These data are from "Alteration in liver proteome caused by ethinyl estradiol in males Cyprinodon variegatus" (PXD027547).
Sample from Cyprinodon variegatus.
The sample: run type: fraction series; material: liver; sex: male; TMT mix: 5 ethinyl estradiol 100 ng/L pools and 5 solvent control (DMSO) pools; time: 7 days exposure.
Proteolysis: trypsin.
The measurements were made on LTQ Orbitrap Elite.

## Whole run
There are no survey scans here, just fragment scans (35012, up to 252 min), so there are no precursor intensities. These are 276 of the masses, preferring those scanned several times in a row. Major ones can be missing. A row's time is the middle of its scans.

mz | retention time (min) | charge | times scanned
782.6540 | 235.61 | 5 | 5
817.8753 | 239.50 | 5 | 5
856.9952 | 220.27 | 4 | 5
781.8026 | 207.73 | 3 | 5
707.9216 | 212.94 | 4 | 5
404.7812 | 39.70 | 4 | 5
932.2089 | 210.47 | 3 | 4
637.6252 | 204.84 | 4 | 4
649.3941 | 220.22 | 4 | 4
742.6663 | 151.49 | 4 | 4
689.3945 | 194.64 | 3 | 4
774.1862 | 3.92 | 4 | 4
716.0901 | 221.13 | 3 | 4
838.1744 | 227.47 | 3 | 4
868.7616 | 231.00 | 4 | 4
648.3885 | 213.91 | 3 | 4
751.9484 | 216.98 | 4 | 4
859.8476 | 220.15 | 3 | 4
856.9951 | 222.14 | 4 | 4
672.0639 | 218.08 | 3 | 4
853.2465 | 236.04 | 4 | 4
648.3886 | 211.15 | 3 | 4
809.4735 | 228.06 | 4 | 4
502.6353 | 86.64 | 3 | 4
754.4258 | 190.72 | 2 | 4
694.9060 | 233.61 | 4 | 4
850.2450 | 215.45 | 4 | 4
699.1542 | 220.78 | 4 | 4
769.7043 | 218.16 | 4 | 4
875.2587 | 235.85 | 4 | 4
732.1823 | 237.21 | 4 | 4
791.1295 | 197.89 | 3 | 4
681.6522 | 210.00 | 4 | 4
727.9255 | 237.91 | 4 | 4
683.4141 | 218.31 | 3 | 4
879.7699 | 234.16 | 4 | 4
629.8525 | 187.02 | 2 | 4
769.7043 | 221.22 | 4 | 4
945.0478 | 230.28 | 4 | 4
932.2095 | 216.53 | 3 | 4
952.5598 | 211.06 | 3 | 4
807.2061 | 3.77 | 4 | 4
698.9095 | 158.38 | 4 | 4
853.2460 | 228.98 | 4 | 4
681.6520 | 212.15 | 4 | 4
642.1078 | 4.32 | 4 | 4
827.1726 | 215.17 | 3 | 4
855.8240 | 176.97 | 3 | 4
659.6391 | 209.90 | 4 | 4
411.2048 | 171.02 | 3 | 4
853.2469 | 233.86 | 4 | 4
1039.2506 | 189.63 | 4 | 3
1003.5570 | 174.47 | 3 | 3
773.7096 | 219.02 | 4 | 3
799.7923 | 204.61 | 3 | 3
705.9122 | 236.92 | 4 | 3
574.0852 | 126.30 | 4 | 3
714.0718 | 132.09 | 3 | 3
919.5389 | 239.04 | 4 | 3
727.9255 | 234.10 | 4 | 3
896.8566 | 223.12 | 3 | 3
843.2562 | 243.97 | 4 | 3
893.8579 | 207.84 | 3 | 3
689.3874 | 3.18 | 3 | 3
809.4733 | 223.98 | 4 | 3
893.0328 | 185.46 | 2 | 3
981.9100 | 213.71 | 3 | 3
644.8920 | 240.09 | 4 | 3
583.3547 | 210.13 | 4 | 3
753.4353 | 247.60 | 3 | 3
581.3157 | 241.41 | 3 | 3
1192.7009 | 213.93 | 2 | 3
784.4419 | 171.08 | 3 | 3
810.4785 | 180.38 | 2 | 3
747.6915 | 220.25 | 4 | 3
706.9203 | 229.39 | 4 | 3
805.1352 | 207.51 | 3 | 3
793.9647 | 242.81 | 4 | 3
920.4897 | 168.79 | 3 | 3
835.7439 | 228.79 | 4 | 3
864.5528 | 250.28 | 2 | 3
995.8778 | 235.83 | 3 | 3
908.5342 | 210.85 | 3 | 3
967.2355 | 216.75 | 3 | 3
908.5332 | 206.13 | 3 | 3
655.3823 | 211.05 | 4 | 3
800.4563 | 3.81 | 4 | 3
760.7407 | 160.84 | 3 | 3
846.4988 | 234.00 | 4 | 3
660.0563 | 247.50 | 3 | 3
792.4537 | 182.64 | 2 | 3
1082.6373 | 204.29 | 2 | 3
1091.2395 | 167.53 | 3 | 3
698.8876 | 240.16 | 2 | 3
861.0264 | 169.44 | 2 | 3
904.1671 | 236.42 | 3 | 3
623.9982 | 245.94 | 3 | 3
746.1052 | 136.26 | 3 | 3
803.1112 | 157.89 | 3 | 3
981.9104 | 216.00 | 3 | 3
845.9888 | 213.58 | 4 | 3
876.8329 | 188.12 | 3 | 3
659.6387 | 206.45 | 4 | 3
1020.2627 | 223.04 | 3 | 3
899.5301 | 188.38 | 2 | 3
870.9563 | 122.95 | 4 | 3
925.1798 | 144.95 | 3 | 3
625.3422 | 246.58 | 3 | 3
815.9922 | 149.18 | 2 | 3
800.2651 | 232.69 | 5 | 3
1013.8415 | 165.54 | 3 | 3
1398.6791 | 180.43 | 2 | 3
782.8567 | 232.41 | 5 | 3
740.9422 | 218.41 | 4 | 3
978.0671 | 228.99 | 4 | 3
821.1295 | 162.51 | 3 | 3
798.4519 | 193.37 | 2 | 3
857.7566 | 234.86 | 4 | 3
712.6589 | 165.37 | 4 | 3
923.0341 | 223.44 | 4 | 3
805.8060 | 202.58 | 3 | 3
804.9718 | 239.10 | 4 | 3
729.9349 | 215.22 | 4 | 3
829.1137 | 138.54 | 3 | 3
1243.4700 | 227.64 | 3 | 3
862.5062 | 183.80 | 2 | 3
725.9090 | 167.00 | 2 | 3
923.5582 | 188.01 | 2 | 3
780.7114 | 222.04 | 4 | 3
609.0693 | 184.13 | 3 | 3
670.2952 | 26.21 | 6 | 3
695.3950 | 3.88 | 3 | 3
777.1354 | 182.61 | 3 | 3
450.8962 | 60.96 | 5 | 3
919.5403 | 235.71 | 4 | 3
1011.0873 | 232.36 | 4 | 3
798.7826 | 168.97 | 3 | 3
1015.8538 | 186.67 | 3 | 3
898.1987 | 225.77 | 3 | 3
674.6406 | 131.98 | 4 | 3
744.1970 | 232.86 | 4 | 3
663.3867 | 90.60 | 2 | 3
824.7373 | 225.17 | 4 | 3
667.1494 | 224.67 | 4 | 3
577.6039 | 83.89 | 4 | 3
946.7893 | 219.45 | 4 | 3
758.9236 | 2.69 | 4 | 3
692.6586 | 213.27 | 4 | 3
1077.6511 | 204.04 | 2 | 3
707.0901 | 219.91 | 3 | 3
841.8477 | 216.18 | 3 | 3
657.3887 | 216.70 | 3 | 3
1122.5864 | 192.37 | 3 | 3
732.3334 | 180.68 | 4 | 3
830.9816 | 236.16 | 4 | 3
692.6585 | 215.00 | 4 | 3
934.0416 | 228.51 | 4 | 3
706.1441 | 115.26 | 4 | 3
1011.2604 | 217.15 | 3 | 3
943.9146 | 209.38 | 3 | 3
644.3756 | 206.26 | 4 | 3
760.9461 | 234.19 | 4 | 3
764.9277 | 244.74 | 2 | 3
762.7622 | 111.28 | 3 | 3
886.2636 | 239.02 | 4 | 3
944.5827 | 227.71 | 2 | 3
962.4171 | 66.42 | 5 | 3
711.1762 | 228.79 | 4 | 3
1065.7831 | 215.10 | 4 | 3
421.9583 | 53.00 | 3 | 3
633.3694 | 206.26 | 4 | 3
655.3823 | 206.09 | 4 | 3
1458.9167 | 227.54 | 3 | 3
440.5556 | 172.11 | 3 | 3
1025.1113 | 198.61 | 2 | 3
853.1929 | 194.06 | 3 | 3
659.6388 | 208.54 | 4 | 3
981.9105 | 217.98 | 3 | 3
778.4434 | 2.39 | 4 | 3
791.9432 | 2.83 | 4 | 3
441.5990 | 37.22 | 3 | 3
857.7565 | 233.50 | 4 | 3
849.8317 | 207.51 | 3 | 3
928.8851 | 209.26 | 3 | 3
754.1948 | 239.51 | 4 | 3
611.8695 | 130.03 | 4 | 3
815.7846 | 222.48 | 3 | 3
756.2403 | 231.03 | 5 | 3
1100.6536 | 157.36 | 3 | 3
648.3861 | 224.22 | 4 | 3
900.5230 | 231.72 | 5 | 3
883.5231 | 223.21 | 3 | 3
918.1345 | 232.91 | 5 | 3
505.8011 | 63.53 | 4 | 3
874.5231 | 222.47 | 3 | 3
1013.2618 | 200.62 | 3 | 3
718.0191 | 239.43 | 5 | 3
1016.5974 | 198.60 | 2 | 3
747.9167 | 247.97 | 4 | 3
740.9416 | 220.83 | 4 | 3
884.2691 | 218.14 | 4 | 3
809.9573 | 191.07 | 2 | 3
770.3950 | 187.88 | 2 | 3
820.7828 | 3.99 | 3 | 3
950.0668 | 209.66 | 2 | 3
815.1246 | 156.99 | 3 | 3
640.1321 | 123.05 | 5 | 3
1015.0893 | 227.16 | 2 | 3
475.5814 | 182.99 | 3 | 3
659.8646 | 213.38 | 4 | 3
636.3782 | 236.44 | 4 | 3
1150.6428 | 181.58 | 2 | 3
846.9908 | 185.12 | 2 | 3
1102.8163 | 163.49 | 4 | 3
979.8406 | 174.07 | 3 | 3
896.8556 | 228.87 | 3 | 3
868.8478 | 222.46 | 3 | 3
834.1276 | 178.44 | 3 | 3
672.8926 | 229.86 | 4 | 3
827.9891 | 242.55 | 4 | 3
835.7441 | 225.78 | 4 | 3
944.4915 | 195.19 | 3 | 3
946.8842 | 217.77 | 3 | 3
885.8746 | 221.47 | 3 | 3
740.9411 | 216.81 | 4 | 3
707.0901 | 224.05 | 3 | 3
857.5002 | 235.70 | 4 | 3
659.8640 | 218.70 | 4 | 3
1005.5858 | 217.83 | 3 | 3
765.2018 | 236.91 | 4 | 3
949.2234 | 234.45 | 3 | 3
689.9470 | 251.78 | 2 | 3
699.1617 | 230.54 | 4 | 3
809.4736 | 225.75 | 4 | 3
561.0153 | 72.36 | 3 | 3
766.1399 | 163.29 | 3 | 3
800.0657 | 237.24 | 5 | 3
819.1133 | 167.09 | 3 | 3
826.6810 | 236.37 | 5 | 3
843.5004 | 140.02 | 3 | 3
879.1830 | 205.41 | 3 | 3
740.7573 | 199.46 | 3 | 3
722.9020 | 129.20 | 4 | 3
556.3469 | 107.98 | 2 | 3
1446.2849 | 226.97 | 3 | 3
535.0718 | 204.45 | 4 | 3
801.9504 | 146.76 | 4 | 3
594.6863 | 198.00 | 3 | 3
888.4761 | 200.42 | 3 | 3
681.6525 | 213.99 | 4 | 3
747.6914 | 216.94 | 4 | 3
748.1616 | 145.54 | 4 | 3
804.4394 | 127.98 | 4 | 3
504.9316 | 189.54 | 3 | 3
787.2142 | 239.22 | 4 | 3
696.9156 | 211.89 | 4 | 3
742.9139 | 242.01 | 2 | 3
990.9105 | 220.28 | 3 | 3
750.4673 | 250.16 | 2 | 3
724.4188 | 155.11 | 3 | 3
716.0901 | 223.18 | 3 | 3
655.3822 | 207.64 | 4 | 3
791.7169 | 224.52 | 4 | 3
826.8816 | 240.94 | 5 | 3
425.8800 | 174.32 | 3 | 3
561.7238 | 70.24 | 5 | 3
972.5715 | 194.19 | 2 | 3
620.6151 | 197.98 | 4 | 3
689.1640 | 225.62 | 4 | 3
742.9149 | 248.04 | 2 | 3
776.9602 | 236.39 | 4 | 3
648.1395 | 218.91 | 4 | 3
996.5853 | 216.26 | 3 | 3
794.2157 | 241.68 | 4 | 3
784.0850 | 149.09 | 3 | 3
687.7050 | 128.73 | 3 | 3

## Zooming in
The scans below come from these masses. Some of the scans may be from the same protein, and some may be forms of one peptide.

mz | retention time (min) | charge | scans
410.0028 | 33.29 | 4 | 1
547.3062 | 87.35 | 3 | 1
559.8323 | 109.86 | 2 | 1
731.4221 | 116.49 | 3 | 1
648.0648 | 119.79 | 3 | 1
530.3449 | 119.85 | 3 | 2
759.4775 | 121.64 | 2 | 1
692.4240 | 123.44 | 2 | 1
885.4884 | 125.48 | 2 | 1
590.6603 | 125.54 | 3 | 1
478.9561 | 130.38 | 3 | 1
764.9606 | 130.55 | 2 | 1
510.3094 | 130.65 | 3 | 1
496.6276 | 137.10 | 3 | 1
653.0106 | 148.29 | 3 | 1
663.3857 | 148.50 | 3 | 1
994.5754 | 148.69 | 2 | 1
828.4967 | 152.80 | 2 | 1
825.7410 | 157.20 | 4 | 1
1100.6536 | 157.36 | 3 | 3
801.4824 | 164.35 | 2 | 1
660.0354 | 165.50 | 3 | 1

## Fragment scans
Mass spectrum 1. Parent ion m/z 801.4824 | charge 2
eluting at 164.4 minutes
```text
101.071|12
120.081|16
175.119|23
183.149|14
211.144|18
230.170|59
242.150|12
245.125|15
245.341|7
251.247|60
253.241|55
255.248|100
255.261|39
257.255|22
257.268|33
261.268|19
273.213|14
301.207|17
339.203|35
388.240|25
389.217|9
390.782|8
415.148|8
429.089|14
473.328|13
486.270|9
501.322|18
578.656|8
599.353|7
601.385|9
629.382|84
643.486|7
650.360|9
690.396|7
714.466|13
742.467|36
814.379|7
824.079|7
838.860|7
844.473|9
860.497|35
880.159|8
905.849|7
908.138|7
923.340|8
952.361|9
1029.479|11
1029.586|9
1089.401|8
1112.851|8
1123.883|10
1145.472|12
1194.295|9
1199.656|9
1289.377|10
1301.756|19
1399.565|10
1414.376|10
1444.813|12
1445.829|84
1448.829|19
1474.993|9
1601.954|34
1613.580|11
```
Assignment: [+229.1629]-ASLQLPLQFLSR
Confidence: 99%
Peaks accounted for:
101.071  Q immonium
120.081  F immonium
175.119  y1
230.170  tag ion
245.125  y2-NH3
273.213  a1
301.207  b1
339.203  QLP internal
388.240  b2
389.217  LQF internal
473.328  a3
486.270  PLQF internal
501.322  b3
599.353  y10-NH3^2
601.385  a4
629.382  b4
650.360  y5
714.466  a5
742.467  b5
860.497  y7
1301.756  y11
1601.954  precursor

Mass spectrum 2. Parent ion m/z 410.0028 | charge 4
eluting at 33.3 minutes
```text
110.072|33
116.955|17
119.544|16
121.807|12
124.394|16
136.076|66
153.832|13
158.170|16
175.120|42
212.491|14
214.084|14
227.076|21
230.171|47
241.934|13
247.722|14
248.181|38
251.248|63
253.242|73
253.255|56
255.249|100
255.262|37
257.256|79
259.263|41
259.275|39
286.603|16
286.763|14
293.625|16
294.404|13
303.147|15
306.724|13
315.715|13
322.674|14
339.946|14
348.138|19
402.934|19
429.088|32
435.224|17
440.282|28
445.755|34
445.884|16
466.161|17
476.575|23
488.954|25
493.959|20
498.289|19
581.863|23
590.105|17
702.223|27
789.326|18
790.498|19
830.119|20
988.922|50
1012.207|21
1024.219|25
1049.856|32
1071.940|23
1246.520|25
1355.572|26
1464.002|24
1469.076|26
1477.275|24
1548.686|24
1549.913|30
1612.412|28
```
Assignment: unassigned

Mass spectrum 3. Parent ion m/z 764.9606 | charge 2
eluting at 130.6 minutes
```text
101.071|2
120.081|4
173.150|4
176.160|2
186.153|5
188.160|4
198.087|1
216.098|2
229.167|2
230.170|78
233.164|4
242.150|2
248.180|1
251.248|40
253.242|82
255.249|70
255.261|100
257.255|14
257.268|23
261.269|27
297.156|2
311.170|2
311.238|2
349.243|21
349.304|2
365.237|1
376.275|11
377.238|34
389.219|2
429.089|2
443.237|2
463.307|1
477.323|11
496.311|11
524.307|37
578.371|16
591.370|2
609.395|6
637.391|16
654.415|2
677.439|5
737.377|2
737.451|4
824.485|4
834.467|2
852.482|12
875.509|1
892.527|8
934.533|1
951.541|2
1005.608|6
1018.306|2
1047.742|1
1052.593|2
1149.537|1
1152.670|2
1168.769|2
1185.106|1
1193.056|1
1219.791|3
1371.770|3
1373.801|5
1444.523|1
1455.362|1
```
Assignment: [+229.1629]-FFIQSVTTK[+229.1629]
Confidence: 99%
Peaks accounted for:
101.071  Q immonium
120.081  F immonium
230.170  tag ion
349.243  a1
376.275  y1
377.238  b1
389.219  FIQ internal
477.323  y2
496.311  a2
524.307  b2
578.371  y3
609.395  a3
637.391  b3
677.439  y4
824.485  a5
834.467  b5-H2O
852.482  b5
875.509  y6-NH3
892.527  y6
951.541  b6
1005.608  y7
1052.593  b7

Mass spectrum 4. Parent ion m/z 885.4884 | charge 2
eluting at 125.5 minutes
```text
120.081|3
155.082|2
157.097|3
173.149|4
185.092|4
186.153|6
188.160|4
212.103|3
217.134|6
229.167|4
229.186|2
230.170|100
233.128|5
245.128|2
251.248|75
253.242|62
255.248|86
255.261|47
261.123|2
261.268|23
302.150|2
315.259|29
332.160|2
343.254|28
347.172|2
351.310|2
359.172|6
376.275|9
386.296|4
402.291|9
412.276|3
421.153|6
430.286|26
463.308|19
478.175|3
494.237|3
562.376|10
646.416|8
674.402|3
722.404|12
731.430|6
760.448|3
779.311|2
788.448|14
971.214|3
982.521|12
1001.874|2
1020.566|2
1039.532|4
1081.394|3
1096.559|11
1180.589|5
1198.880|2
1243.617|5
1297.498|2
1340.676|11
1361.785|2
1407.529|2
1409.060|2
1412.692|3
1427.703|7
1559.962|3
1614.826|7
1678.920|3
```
Assignment: [+229.1629]-ISPFGGPYC[+57.0215]VSK[+229.1629]
Confidence: 99%
Peaks accounted for:
120.081  F immonium
212.103  GGP internal
230.170  tag ion
302.150  PFG internal
315.259  a1
332.160  SPF internal
343.254  b1
359.172  PFGG internal
376.275  y1
402.291  a2
412.276  b2-H2O
421.153  PYC[+57.0215] internal
430.286  b2
463.308  y2
478.175  GPYC[+57.0215] internal
562.376  y3
674.402  b4
722.404  y4
731.430  b5
760.448  a6
788.448  b6
982.521  y6
1039.532  y7
1096.559  y8
1243.617  y9
1340.676  y10
1427.703  y11

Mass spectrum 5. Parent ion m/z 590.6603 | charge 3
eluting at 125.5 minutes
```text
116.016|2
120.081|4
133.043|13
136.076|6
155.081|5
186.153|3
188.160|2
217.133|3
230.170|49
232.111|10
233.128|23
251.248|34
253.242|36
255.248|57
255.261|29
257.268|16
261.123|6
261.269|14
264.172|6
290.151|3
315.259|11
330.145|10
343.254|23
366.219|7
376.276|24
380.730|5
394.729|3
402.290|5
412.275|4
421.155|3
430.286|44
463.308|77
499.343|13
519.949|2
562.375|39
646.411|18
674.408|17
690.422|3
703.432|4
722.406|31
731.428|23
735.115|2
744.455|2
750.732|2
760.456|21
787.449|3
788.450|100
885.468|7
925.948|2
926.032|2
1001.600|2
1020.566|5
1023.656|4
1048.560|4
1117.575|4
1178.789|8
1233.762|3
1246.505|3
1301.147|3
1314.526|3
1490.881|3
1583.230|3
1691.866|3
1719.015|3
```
The same neutral mass as scan 4, in a different charge state and at about the same time. The peaks in common include that scan's b2, b4, b5, b6, y1, y2, y3 and y4.
Assignment: [+229.1629]-ISPFGGPYC[+57.0215]VSK[+229.1629]
Confidence: 99%
Peaks accounted for:
120.081  F immonium
133.043  C(cam) immonium
136.076  Y immonium
155.081  GP internal
230.170  tag ion
233.128  PY-CO internal
261.123  PY internal
315.259  a1
343.254  b1
376.276  y1
402.290  a2
412.275  b2-H2O
421.155  PYC[+57.0215] internal
430.286  b2
463.308  y2
499.343  a3
562.375  y3
646.411  a4
674.408  b4
703.432  a5
722.406  y4
731.428  b5
760.456  a6
788.450  b6
885.468  y5
1020.566  a8
1048.560  b8

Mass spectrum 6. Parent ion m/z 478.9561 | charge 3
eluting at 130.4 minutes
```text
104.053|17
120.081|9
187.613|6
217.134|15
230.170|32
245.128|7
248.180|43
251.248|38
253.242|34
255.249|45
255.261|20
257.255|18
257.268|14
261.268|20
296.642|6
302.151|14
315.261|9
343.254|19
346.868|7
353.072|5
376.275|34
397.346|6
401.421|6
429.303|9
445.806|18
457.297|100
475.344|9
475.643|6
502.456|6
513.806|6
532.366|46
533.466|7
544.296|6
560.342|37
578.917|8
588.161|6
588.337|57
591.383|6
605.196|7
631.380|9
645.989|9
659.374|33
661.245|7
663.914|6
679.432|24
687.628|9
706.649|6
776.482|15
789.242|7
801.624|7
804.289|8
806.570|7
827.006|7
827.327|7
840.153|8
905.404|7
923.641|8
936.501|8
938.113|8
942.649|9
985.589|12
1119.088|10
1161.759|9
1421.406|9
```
Assignment: [+229.1629]-LNMAPFGVK[+229.1629]
Confidence: 99%
Peaks accounted for:
104.053  M immonium
120.081  F immonium
217.134  PF-CO internal
230.170  tag ion
245.128  PF internal
302.151  PFG internal
315.261  a1
343.254  b1
376.275  y1
429.303  a2
457.297  b2
475.344  y2
532.366  y3
560.342  a3
588.337  b3
631.380  a4
659.374  b4
679.432  y4
776.482  y5

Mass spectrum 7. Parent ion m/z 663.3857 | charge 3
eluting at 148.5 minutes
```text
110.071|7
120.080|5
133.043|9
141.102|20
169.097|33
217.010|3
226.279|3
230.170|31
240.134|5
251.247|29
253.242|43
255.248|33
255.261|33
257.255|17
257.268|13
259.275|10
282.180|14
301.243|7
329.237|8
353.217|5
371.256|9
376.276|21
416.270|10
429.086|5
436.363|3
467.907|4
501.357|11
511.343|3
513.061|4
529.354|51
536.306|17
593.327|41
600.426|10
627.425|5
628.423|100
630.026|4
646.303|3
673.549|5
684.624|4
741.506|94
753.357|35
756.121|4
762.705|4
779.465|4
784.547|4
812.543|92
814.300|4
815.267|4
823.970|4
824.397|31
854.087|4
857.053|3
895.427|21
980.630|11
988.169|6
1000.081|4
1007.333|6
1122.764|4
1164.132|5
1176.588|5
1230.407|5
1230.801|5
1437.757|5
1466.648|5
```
Assignment: [+229.1629]-VSLVLAPALAAC[+57.0215]GC[+57.0215]K[+229.1629]
Confidence: 99%
Peaks accounted for:
133.043  C(cam) immonium
141.102  AP-CO internal
169.097  AP internal
230.170  tag ion
240.134  APA internal
282.180  LAP internal
301.243  a1
329.237  b1
353.217  LAPA internal
376.276  y1
416.270  b2
501.357  a3
511.343  b3-H2O
529.354  b3
536.306  y2
593.327  y3
600.426  a4
628.423  b4
741.506  b5
753.357  y4
784.547  a6
812.543  b6
824.397  y5
895.427  y6
980.630  b8

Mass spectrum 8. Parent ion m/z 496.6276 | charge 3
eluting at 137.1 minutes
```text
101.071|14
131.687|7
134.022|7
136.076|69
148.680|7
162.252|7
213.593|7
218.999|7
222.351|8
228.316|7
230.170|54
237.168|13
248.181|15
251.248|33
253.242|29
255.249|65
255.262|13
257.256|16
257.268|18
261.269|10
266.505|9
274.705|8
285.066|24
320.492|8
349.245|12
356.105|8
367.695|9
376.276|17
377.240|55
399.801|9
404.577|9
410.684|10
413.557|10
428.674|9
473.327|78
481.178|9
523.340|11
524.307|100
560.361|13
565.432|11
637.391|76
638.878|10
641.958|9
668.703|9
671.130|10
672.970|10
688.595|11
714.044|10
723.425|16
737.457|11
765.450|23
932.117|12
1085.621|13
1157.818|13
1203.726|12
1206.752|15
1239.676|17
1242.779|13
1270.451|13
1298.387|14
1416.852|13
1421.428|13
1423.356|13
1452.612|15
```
Assignment: [+229.1629]-FFLQYSPK[+229.1629]
Confidence: 99%
Peaks accounted for:
101.071  Q immonium
136.076  Y immonium
230.170  tag ion
237.168  y2^2
349.245  a1
376.276  y1
377.240  b1
473.327  y2
524.307  b2
560.361  y3
637.391  b3
723.425  y4
737.457  a4
765.450  b4

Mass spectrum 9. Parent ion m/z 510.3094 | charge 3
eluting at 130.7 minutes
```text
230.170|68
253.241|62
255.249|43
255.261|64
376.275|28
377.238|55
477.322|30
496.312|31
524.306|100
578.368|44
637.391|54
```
The same neutral mass as scan 3, at another charge and at about the same time. The peaks in common include scan 3's b1, b2, b3, y1, y2 and y3.
Assignment: [+229.1629]-FFIQSVTTK[+229.1629]
Confidence: 99%
Peaks accounted for:
230.170  tag ion
376.275  y1
377.238  b1
477.322  y2
496.312  a2
524.306  b2
578.368  y3
637.391  b3

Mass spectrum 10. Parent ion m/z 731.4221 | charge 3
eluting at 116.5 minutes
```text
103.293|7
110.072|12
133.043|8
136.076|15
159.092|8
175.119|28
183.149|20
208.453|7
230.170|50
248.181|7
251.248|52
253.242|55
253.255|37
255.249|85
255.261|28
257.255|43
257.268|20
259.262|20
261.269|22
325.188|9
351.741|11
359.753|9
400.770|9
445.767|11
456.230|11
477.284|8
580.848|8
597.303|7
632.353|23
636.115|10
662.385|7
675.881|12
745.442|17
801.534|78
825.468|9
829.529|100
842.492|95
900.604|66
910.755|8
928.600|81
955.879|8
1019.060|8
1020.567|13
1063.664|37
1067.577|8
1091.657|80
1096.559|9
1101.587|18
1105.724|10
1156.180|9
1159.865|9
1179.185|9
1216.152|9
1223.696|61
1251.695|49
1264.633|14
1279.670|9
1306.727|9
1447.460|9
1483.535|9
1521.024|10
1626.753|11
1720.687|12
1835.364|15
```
Assignment: [+229.1629]-K[+229.1629]GGQVYC[+57.0215]VPIGGMLVR
Confidence: 99%
Peaks accounted for:
133.043  C(cam) immonium
136.076  Y immonium
175.119  y1
230.170  tag ion
325.188  PIGG internal
456.230  PIGGM internal
632.353  y6
675.881  b8^2
745.442  y7
801.534  a4
825.468  y8-NH3
829.529  b4
842.492  y8
900.604  a5
928.600  b5
1063.664  a6
1091.657  b6
1101.587  y10
1223.696  a7
1251.695  b7
1264.633  y11

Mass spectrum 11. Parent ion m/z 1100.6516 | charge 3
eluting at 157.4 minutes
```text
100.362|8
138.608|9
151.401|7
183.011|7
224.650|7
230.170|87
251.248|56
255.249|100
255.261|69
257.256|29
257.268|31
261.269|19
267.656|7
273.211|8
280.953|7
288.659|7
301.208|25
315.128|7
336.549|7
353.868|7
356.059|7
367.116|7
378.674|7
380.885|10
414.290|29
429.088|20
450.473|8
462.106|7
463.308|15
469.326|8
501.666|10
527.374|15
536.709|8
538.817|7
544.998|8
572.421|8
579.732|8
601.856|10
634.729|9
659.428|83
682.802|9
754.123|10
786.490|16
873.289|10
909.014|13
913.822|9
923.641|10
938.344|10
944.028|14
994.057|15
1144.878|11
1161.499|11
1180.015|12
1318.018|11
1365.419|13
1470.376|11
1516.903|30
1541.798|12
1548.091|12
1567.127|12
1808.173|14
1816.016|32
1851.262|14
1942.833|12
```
Assignment: [+229.1629]-ALISTAASSQK[+229.1629]PSDAVLTSLLQPVSK[+229.1629]
Confidence: 90%
Peaks accounted for:
230.170  tag ion
273.211  a1
301.208  b1
414.290  b2
463.308  y2
527.374  b3
659.428  y4
786.490  b6
944.028  b15^2
1516.903  b11
1816.016  b14

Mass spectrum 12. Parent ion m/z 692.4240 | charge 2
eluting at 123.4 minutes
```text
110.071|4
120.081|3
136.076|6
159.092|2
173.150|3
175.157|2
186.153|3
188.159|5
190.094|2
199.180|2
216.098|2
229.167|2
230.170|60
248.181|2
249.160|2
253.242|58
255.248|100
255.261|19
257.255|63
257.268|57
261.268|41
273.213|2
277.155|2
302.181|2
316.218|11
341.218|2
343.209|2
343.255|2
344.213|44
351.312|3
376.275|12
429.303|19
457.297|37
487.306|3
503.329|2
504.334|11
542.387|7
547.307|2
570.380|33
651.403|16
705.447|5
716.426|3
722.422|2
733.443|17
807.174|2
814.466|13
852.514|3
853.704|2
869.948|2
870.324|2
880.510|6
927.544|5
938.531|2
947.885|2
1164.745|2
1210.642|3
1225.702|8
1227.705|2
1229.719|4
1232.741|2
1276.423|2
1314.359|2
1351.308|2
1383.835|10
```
Assignment: [+229.1629]-NLLYFQK[+229.1629]
Confidence: 99%
Peaks accounted for:
120.081  F immonium
136.076  Y immonium
230.170  tag ion
316.218  a1
344.213  b1
376.275  y1
429.303  a2
457.297  b2
487.306  y2-NH3
504.334  y2
542.387  a3
570.380  b3
651.403  y3
705.447  a4
733.443  b4
814.466  y4
852.514  a5
880.510  b5
927.544  y5
1383.835  precursor

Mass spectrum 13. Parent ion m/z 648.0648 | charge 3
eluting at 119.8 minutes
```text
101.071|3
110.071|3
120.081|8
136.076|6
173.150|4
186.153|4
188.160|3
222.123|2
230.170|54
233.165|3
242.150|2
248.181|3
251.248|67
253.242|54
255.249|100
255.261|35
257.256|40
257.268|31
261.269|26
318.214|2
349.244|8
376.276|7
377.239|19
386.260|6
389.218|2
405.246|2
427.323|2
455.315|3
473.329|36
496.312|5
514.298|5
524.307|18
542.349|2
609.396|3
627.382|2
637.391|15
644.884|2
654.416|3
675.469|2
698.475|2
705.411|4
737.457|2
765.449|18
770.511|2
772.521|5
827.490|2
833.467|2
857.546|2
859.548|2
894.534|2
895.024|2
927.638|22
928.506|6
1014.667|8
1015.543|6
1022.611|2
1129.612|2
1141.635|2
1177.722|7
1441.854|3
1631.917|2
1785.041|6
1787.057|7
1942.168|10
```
Against scan 8, the neutral mass is about 454.31 Da heavier. The peaks in common include that scan's b1, b2, b3, b4, y1 and y2. Moved by the same mass: scan 8's y3 to 1014.667 (y5 here).
Assignment: [+229.1629]-FFLQYSPK[+229.1629]PK[+229.1629]
Confidence: 99%
Peaks accounted for:
101.071  Q immonium
120.081  F immonium
136.076  Y immonium
230.170  tag ion
349.244  a1
376.276  y1
377.239  b1
389.218  FLQ internal
455.315  y2-H2O
473.329  y2
496.312  a2
524.307  b2
542.349  SPK[+229.1629] internal
609.396  a3
637.391  b3
644.884  y7-NH3^2
705.411  YSPK[+229.1629] internal
737.457  a4
765.449  b4
927.638  y4
928.506  b5
1014.667  y5
1015.543  b6
1942.168  precursor

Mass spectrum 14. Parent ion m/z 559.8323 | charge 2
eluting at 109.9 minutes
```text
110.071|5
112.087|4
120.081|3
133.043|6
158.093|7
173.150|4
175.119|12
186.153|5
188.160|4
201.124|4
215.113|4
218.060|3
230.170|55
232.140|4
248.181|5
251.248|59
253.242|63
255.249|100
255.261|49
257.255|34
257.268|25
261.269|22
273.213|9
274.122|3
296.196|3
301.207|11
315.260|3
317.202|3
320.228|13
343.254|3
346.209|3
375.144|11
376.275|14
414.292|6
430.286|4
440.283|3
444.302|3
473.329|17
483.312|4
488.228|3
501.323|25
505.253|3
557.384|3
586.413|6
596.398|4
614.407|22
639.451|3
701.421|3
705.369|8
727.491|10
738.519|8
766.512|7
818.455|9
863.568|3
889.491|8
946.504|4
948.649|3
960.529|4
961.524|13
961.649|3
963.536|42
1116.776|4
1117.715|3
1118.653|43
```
Assignment: [+229.1629]-ALSLLC[+57.0215]GR
Confidence: 99%
Peaks accounted for:
112.087  R-NH3 immonium
133.043  C(cam) immonium
158.093  y1-NH3
175.119  y1
215.113  y2-NH3
230.170  tag ion
232.140  y2
273.213  a1
301.207  b1
375.144  y3-NH3
414.292  b2
473.329  a3
483.312  b3-H2O
488.228  y4-NH3
501.323  b3
505.253  y4
586.413  a4
596.398  b4-H2O
614.407  b4
705.369  y6
727.491  b5
818.455  y7
1118.653  precursor

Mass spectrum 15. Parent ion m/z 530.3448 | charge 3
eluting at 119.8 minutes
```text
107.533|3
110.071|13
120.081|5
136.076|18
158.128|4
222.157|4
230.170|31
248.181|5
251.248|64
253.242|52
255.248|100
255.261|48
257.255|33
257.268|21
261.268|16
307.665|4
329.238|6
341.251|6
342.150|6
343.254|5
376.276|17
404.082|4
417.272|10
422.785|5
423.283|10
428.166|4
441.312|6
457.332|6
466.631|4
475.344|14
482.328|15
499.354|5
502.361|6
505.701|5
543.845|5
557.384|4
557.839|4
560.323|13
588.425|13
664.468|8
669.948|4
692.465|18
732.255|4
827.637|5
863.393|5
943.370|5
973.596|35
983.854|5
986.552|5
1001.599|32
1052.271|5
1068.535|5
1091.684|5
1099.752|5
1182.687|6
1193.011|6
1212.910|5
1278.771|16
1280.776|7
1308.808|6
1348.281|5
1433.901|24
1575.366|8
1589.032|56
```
Assignment: [+229.1629]-LRPLYELVK[+229.1629]
Confidence: 98%
Peaks accounted for:
136.076  Y immonium
230.170  tag ion
343.254  b1
376.276  y1
457.332  y2-H2O
475.344  y2
482.328  b2-NH3
499.354  b2
557.839  b7^2
588.425  y3
692.465  b4-NH3
973.596  a6
1001.599  b6

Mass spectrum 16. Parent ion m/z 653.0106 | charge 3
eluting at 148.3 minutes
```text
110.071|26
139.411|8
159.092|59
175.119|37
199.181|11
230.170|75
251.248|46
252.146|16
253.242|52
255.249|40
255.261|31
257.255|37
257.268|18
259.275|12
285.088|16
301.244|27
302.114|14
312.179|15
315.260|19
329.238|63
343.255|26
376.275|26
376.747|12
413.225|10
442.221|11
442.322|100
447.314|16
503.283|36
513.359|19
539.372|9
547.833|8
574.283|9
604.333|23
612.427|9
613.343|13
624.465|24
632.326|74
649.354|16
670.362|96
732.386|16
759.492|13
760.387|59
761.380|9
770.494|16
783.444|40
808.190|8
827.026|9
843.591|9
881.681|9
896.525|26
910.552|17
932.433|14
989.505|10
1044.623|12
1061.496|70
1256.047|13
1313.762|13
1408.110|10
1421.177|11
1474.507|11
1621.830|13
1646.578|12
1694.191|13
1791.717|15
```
Assignment: [+229.1629]-IC[+57.0215]EQWDILGSLTHR
Confidence: 99%
Peaks accounted for:
110.071  H immonium
159.092  W immonium
175.119  y1
230.170  tag ion
312.179  y2
315.260  a1
343.255  b1
413.225  y3
503.283  b2
604.333  a3
613.343  y5
632.326  b3
670.362  y6
732.386  a4
760.387  b4
783.444  y7
896.525  y8
1061.496  b6

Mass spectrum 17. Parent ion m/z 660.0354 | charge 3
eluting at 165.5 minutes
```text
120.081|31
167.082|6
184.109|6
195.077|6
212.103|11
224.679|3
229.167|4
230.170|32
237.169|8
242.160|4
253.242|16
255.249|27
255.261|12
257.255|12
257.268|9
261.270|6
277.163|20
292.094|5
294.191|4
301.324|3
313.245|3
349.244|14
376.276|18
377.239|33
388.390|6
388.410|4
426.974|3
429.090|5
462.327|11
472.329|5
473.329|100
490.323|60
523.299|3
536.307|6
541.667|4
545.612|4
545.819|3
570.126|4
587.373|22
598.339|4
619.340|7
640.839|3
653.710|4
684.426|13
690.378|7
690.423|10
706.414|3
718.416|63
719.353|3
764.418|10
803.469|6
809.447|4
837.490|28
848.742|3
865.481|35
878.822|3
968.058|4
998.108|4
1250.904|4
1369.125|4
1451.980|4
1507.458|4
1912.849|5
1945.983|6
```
Assignment: [+229.1629]-FLPMFLSDNPNPK[+229.1629]
Confidence: 99%
Peaks accounted for:
120.081  F immonium
184.109  NP-CO internal
212.103  NP internal
230.170  tag ion
237.169  y2^2
294.191  y3^2
349.244  a1
376.276  y1
377.239  b1
462.327  a2
473.329  y2
490.323  b2
587.373  b3
684.426  y4
690.423  a4
718.416  b4
837.490  a5
865.481  b5

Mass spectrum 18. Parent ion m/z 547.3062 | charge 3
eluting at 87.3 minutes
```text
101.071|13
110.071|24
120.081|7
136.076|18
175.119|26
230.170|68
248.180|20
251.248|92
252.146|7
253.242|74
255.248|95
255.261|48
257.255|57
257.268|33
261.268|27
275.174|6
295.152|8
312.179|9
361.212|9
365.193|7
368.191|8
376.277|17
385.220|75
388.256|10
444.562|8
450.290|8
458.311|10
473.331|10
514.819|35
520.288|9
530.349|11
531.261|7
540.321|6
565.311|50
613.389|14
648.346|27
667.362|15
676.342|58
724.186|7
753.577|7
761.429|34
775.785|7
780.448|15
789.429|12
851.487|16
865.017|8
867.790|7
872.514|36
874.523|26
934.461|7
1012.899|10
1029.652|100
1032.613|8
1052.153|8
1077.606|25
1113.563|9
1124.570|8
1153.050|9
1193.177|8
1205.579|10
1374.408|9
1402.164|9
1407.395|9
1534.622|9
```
Assignment: RLDYQIALQNLHR
Confidence: 99%
Peaks accounted for:
101.071  Q immonium
110.071  H immonium
136.076  Y immonium
175.119  y1
295.152  y2-NH3
312.179  y2
365.193  NLH internal
368.191  b3-NH3
385.220  b3
531.261  b4-NH3
648.346  a5
667.362  y5
676.342  b5
761.429  a6
780.448  y6
789.429  b6
851.487  y7

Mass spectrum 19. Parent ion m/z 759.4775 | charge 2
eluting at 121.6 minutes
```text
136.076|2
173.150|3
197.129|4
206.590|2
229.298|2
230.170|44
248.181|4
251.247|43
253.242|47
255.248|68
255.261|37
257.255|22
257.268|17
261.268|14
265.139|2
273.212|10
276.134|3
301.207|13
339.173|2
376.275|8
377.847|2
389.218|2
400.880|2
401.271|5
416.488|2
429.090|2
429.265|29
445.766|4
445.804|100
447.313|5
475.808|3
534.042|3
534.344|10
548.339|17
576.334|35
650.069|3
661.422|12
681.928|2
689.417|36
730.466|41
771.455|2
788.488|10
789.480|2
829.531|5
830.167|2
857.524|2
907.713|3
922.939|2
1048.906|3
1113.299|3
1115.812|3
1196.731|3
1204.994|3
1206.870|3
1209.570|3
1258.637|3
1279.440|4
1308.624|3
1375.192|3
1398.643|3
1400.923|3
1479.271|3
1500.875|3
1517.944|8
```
Assignment: [+229.1629]-AQFLVPVSAK[+229.1629]
Confidence: 99%
Peaks accounted for:
230.170  tag ion
273.212  a1
301.207  b1
376.275  y1
389.218  QFL internal
401.271  a2
429.265  b2
447.313  y2
534.344  y3
548.339  a3
576.334  b3
661.422  a4
689.417  b4
730.466  y5
771.455  b5-NH3
788.488  b5
829.531  y6
1517.944  precursor

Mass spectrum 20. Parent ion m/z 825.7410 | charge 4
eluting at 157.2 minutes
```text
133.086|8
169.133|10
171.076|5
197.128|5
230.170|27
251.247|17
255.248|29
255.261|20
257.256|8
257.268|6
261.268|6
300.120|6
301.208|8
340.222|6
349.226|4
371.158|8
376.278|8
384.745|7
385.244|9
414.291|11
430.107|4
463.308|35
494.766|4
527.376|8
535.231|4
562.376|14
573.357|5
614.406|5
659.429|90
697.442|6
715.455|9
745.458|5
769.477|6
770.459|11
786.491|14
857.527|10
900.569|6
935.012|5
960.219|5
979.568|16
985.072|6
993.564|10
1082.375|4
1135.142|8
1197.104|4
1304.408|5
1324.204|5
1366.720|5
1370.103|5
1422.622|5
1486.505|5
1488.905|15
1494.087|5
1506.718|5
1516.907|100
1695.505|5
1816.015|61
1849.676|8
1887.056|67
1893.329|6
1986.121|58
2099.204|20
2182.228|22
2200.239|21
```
Same neutral mass as scan 11, in a different charge state and at about the same time. The peaks in common include scan 11's b1, b2, b3, b6, b11, b14, y2 and y4.
Assignment: [+229.1629]-ALISTAASSQK[+229.1629]PSDAVLTSLLQPVSK[+229.1629]
Confidence: 99%
Peaks accounted for:
169.133  PV-CO internal
197.128  PV internal
230.170  tag ion
300.120  PSD internal
301.208  b1
371.158  PSDA internal
376.278  y1
385.244  y5-H2O^2
414.291  b2
463.308  y2
527.376  b3
562.376  y3
573.357  SQK[+229.1629] internal
614.406  b4
659.429  y4
697.442  b5-H2O
715.455  b5
769.477  y5-H2O
770.459  y5-NH3
786.491  b6
857.527  b7
900.569  y6
993.564  b16^2
1135.142  b19-H2O^2
1488.905  a11
1516.907  b11
1816.015  b14
1887.056  b15
1986.121  b16
2099.204  b17
2182.228  b18-H2O
2200.239  b18

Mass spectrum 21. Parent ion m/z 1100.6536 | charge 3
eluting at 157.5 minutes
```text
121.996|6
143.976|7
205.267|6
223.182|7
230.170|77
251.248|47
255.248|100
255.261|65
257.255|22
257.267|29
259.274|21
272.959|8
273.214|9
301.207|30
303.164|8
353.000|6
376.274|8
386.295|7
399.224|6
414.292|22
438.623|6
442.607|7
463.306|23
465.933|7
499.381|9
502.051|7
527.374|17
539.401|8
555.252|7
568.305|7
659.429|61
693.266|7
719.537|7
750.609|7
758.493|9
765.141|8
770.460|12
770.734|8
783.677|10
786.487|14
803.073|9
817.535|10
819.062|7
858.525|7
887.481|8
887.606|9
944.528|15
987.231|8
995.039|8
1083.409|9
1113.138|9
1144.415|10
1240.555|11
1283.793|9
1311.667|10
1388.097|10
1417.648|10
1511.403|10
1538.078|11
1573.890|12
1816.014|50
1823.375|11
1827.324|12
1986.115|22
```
The same neutral mass as scan 20, in a different charge state and at about the same time. Recurring here: scan 20's b2, b3, b6, b14, b16, y1, y2 and y4.
Assignment: [+229.1629]-ALISTAASSQK[+229.1629]PSDAVLTSLLQPVSK[+229.1629]
Confidence: 90%
Peaks accounted for:
230.170  tag ion
273.214  a1
301.207  b1
376.274  y1
386.295  a2
399.224  DAVL internal
414.292  b2
463.306  y2
499.381  a3
527.374  b3
659.429  y4
758.493  a6
770.460  y5-NH3
786.487  b6
1816.014  b14
1986.115  b16

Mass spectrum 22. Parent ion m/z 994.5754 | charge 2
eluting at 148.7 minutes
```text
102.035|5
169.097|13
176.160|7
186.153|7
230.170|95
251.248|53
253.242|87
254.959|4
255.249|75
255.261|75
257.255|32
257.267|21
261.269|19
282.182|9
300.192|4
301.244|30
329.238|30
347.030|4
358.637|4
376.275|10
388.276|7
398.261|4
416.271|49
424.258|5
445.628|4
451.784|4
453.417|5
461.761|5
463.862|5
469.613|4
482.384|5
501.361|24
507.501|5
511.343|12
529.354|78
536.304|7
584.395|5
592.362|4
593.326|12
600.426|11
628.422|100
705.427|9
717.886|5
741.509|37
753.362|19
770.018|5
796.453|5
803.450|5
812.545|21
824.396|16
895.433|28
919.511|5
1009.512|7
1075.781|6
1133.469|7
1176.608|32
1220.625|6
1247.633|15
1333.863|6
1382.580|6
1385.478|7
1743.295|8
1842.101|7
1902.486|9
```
The same neutral mass as scan 7, in a different charge state and at about the same time. Recurring here: scan 7's b5, b6, y1, y2, y3, y4, y5 and y6.
Assignment: [+229.1629]-VSLVLAPALAAC[+57.0215]GC[+57.0215]K[+229.1629]
Confidence: 99%
Peaks accounted for:
169.097  AP internal
230.170  tag ion
282.182  LAP internal
300.192  SLV internal
301.244  a1
329.238  b1
376.275  y1
388.276  a2
398.261  b2-H2O
416.271  b2
424.258  PALAA internal
501.361  a3
511.343  b3-H2O
529.354  b3
536.304  y2
593.326  y3
600.426  a4
628.422  b4
741.509  b5
753.362  y4
812.545  b6
824.396  y5
895.433  y6
1176.608  y9
1247.633  y10

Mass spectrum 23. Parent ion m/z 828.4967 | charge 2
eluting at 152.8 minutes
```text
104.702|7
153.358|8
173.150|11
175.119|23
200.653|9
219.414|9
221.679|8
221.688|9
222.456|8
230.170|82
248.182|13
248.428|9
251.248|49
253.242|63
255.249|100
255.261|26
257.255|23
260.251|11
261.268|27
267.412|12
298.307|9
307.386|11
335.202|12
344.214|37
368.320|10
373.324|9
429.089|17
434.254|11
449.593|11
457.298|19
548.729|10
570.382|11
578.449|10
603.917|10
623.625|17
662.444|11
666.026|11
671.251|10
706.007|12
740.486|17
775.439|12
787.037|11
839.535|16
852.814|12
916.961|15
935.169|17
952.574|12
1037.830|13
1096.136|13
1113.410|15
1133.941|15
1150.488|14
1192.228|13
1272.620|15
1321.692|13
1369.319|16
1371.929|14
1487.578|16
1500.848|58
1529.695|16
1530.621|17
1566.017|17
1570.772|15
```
Assignment: [+229.1629]-NLLLGVC[+57.0215]QLGALR
Confidence: 65%
Peaks accounted for:
175.119  y1
230.170  tag ion
344.214  b1
457.298  b2
570.382  b3
740.486  b5

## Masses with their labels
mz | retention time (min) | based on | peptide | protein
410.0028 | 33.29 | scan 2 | unassigned | -
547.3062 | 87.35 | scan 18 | RLDYQIALQNLHR | ATP synthase subunit b (A0A3Q2CIH7)
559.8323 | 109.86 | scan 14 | [+229.1629]-ALSLLC[+57.0215]GR | Niemann-Pick disease, type C1 (A0A3Q2DFM1)
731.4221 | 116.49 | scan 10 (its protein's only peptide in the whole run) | [+229.1629]-K[+229.1629]GGQVYC[+57.0215]VPIGGMLVR | Proteasome subunit beta (A0A3Q2D7G2) (rests on one peptide)
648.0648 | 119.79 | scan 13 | [+229.1629]-FFLQYSPK[+229.1629]PK[+229.1629] | Dehydrogenase/reductase (SDR family) member 9 (A0A3Q2DN16)
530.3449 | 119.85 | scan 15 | [+229.1629]-LRPLYELVK[+229.1629] | Complement component C7 (A0A3Q2E5W8)
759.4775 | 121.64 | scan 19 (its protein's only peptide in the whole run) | [+229.1629]-AQFLVPVSAK[+229.1629] | SUMO-activating enzyme subunit 1 (A0A3Q2CPI2) (rests on one peptide)
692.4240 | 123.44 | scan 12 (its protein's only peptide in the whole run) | [+229.1629]-NLLYFQK[+229.1629] | Aquaporin (A0A3Q2D3C1) (rests on one peptide)
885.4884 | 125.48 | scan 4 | [+229.1629]-ISPFGGPYC[+57.0215]VSK[+229.1629] | Dehydrogenase/reductase (SDR family) member 9 (A0A3Q2DN16)
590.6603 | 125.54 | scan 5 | [+229.1629]-ISPFGGPYC[+57.0215]VSK[+229.1629] | Dehydrogenase/reductase (SDR family) member 9 (A0A3Q2DN16)
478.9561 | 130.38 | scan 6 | [+229.1629]-LNMAPFGVK[+229.1629] | Dehydrogenase/reductase (SDR family) member 9 (A0A3Q2DN16)
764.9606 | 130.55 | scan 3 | [+229.1629]-FFIQSVTTK[+229.1629] | Thymidine phosphorylase (A0A3Q2EFP3)
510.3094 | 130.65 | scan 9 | [+229.1629]-FFIQSVTTK[+229.1629] | Thymidine phosphorylase (A0A3Q2EFP3)
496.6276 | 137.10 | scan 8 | [+229.1629]-FFLQYSPK[+229.1629] | Dehydrogenase/reductase (SDR family) member 9 (A0A3Q2DN16)
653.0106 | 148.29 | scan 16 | [+229.1629]-IC[+57.0215]EQWDILGSLTHR | Actinin alpha 4 (A0A3Q2DD20)
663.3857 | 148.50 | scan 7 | [+229.1629]-VSLVLAPALAAC[+57.0215]GC[+57.0215]K[+229.1629] | Thymidine phosphorylase (A0A3Q2EFP3)
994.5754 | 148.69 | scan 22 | [+229.1629]-VSLVLAPALAAC[+57.0215]GC[+57.0215]K[+229.1629] | Thymidine phosphorylase (A0A3Q2EFP3)
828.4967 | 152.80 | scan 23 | [+229.1629]-NLLLGVC[+57.0215]QLGALR (uncertain) | Complement component C7 (A0A3Q2E5W8), if the peptide is right
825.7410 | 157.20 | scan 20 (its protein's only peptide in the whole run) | [+229.1629]-ALISTAASSQK[+229.1629]PSDAVLTSLLQPVSK[+229.1629] | Adenylyl cyclase-associated protein (A0A3Q2D8C3) (rests on one peptide)
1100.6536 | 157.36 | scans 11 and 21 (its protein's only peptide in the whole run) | [+229.1629]-ALISTAASSQK[+229.1629]PSDAVLTSLLQPVSK[+229.1629] | Adenylyl cyclase-associated protein (A0A3Q2D8C3) (rests on one peptide)
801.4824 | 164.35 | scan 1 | [+229.1629]-ASLQLPLQFLSR | Niemann-Pick disease, type C1 (A0A3Q2DFM1)
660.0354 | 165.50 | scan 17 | [+229.1629]-FLPMFLSDNPNPK[+229.1629] | Niemann-Pick disease, type C1 (A0A3Q2DFM1)

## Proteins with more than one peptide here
- Scans 1, 14 and 17: 3 peptides of Niemann-Pick disease, type C1 (A0A3Q2DFM1). These scans cover residues 92-103, 169-176 and 996-1008 of its 1270 residues.
- Scans 3, 7, 9 and 22: 2 peptides of Thymidine phosphorylase (A0A3Q2EFP3). These scans cover residues 24-32 and 93-107 of its 449 residues.
- Scans 4, 5, 6, 8 and 13: 4 peptides of Dehydrogenase/reductase (SDR family) member 9 (A0A3Q2DN16). These scans cover residues 170-181, 193-201 and 307-316 of its 320 residues.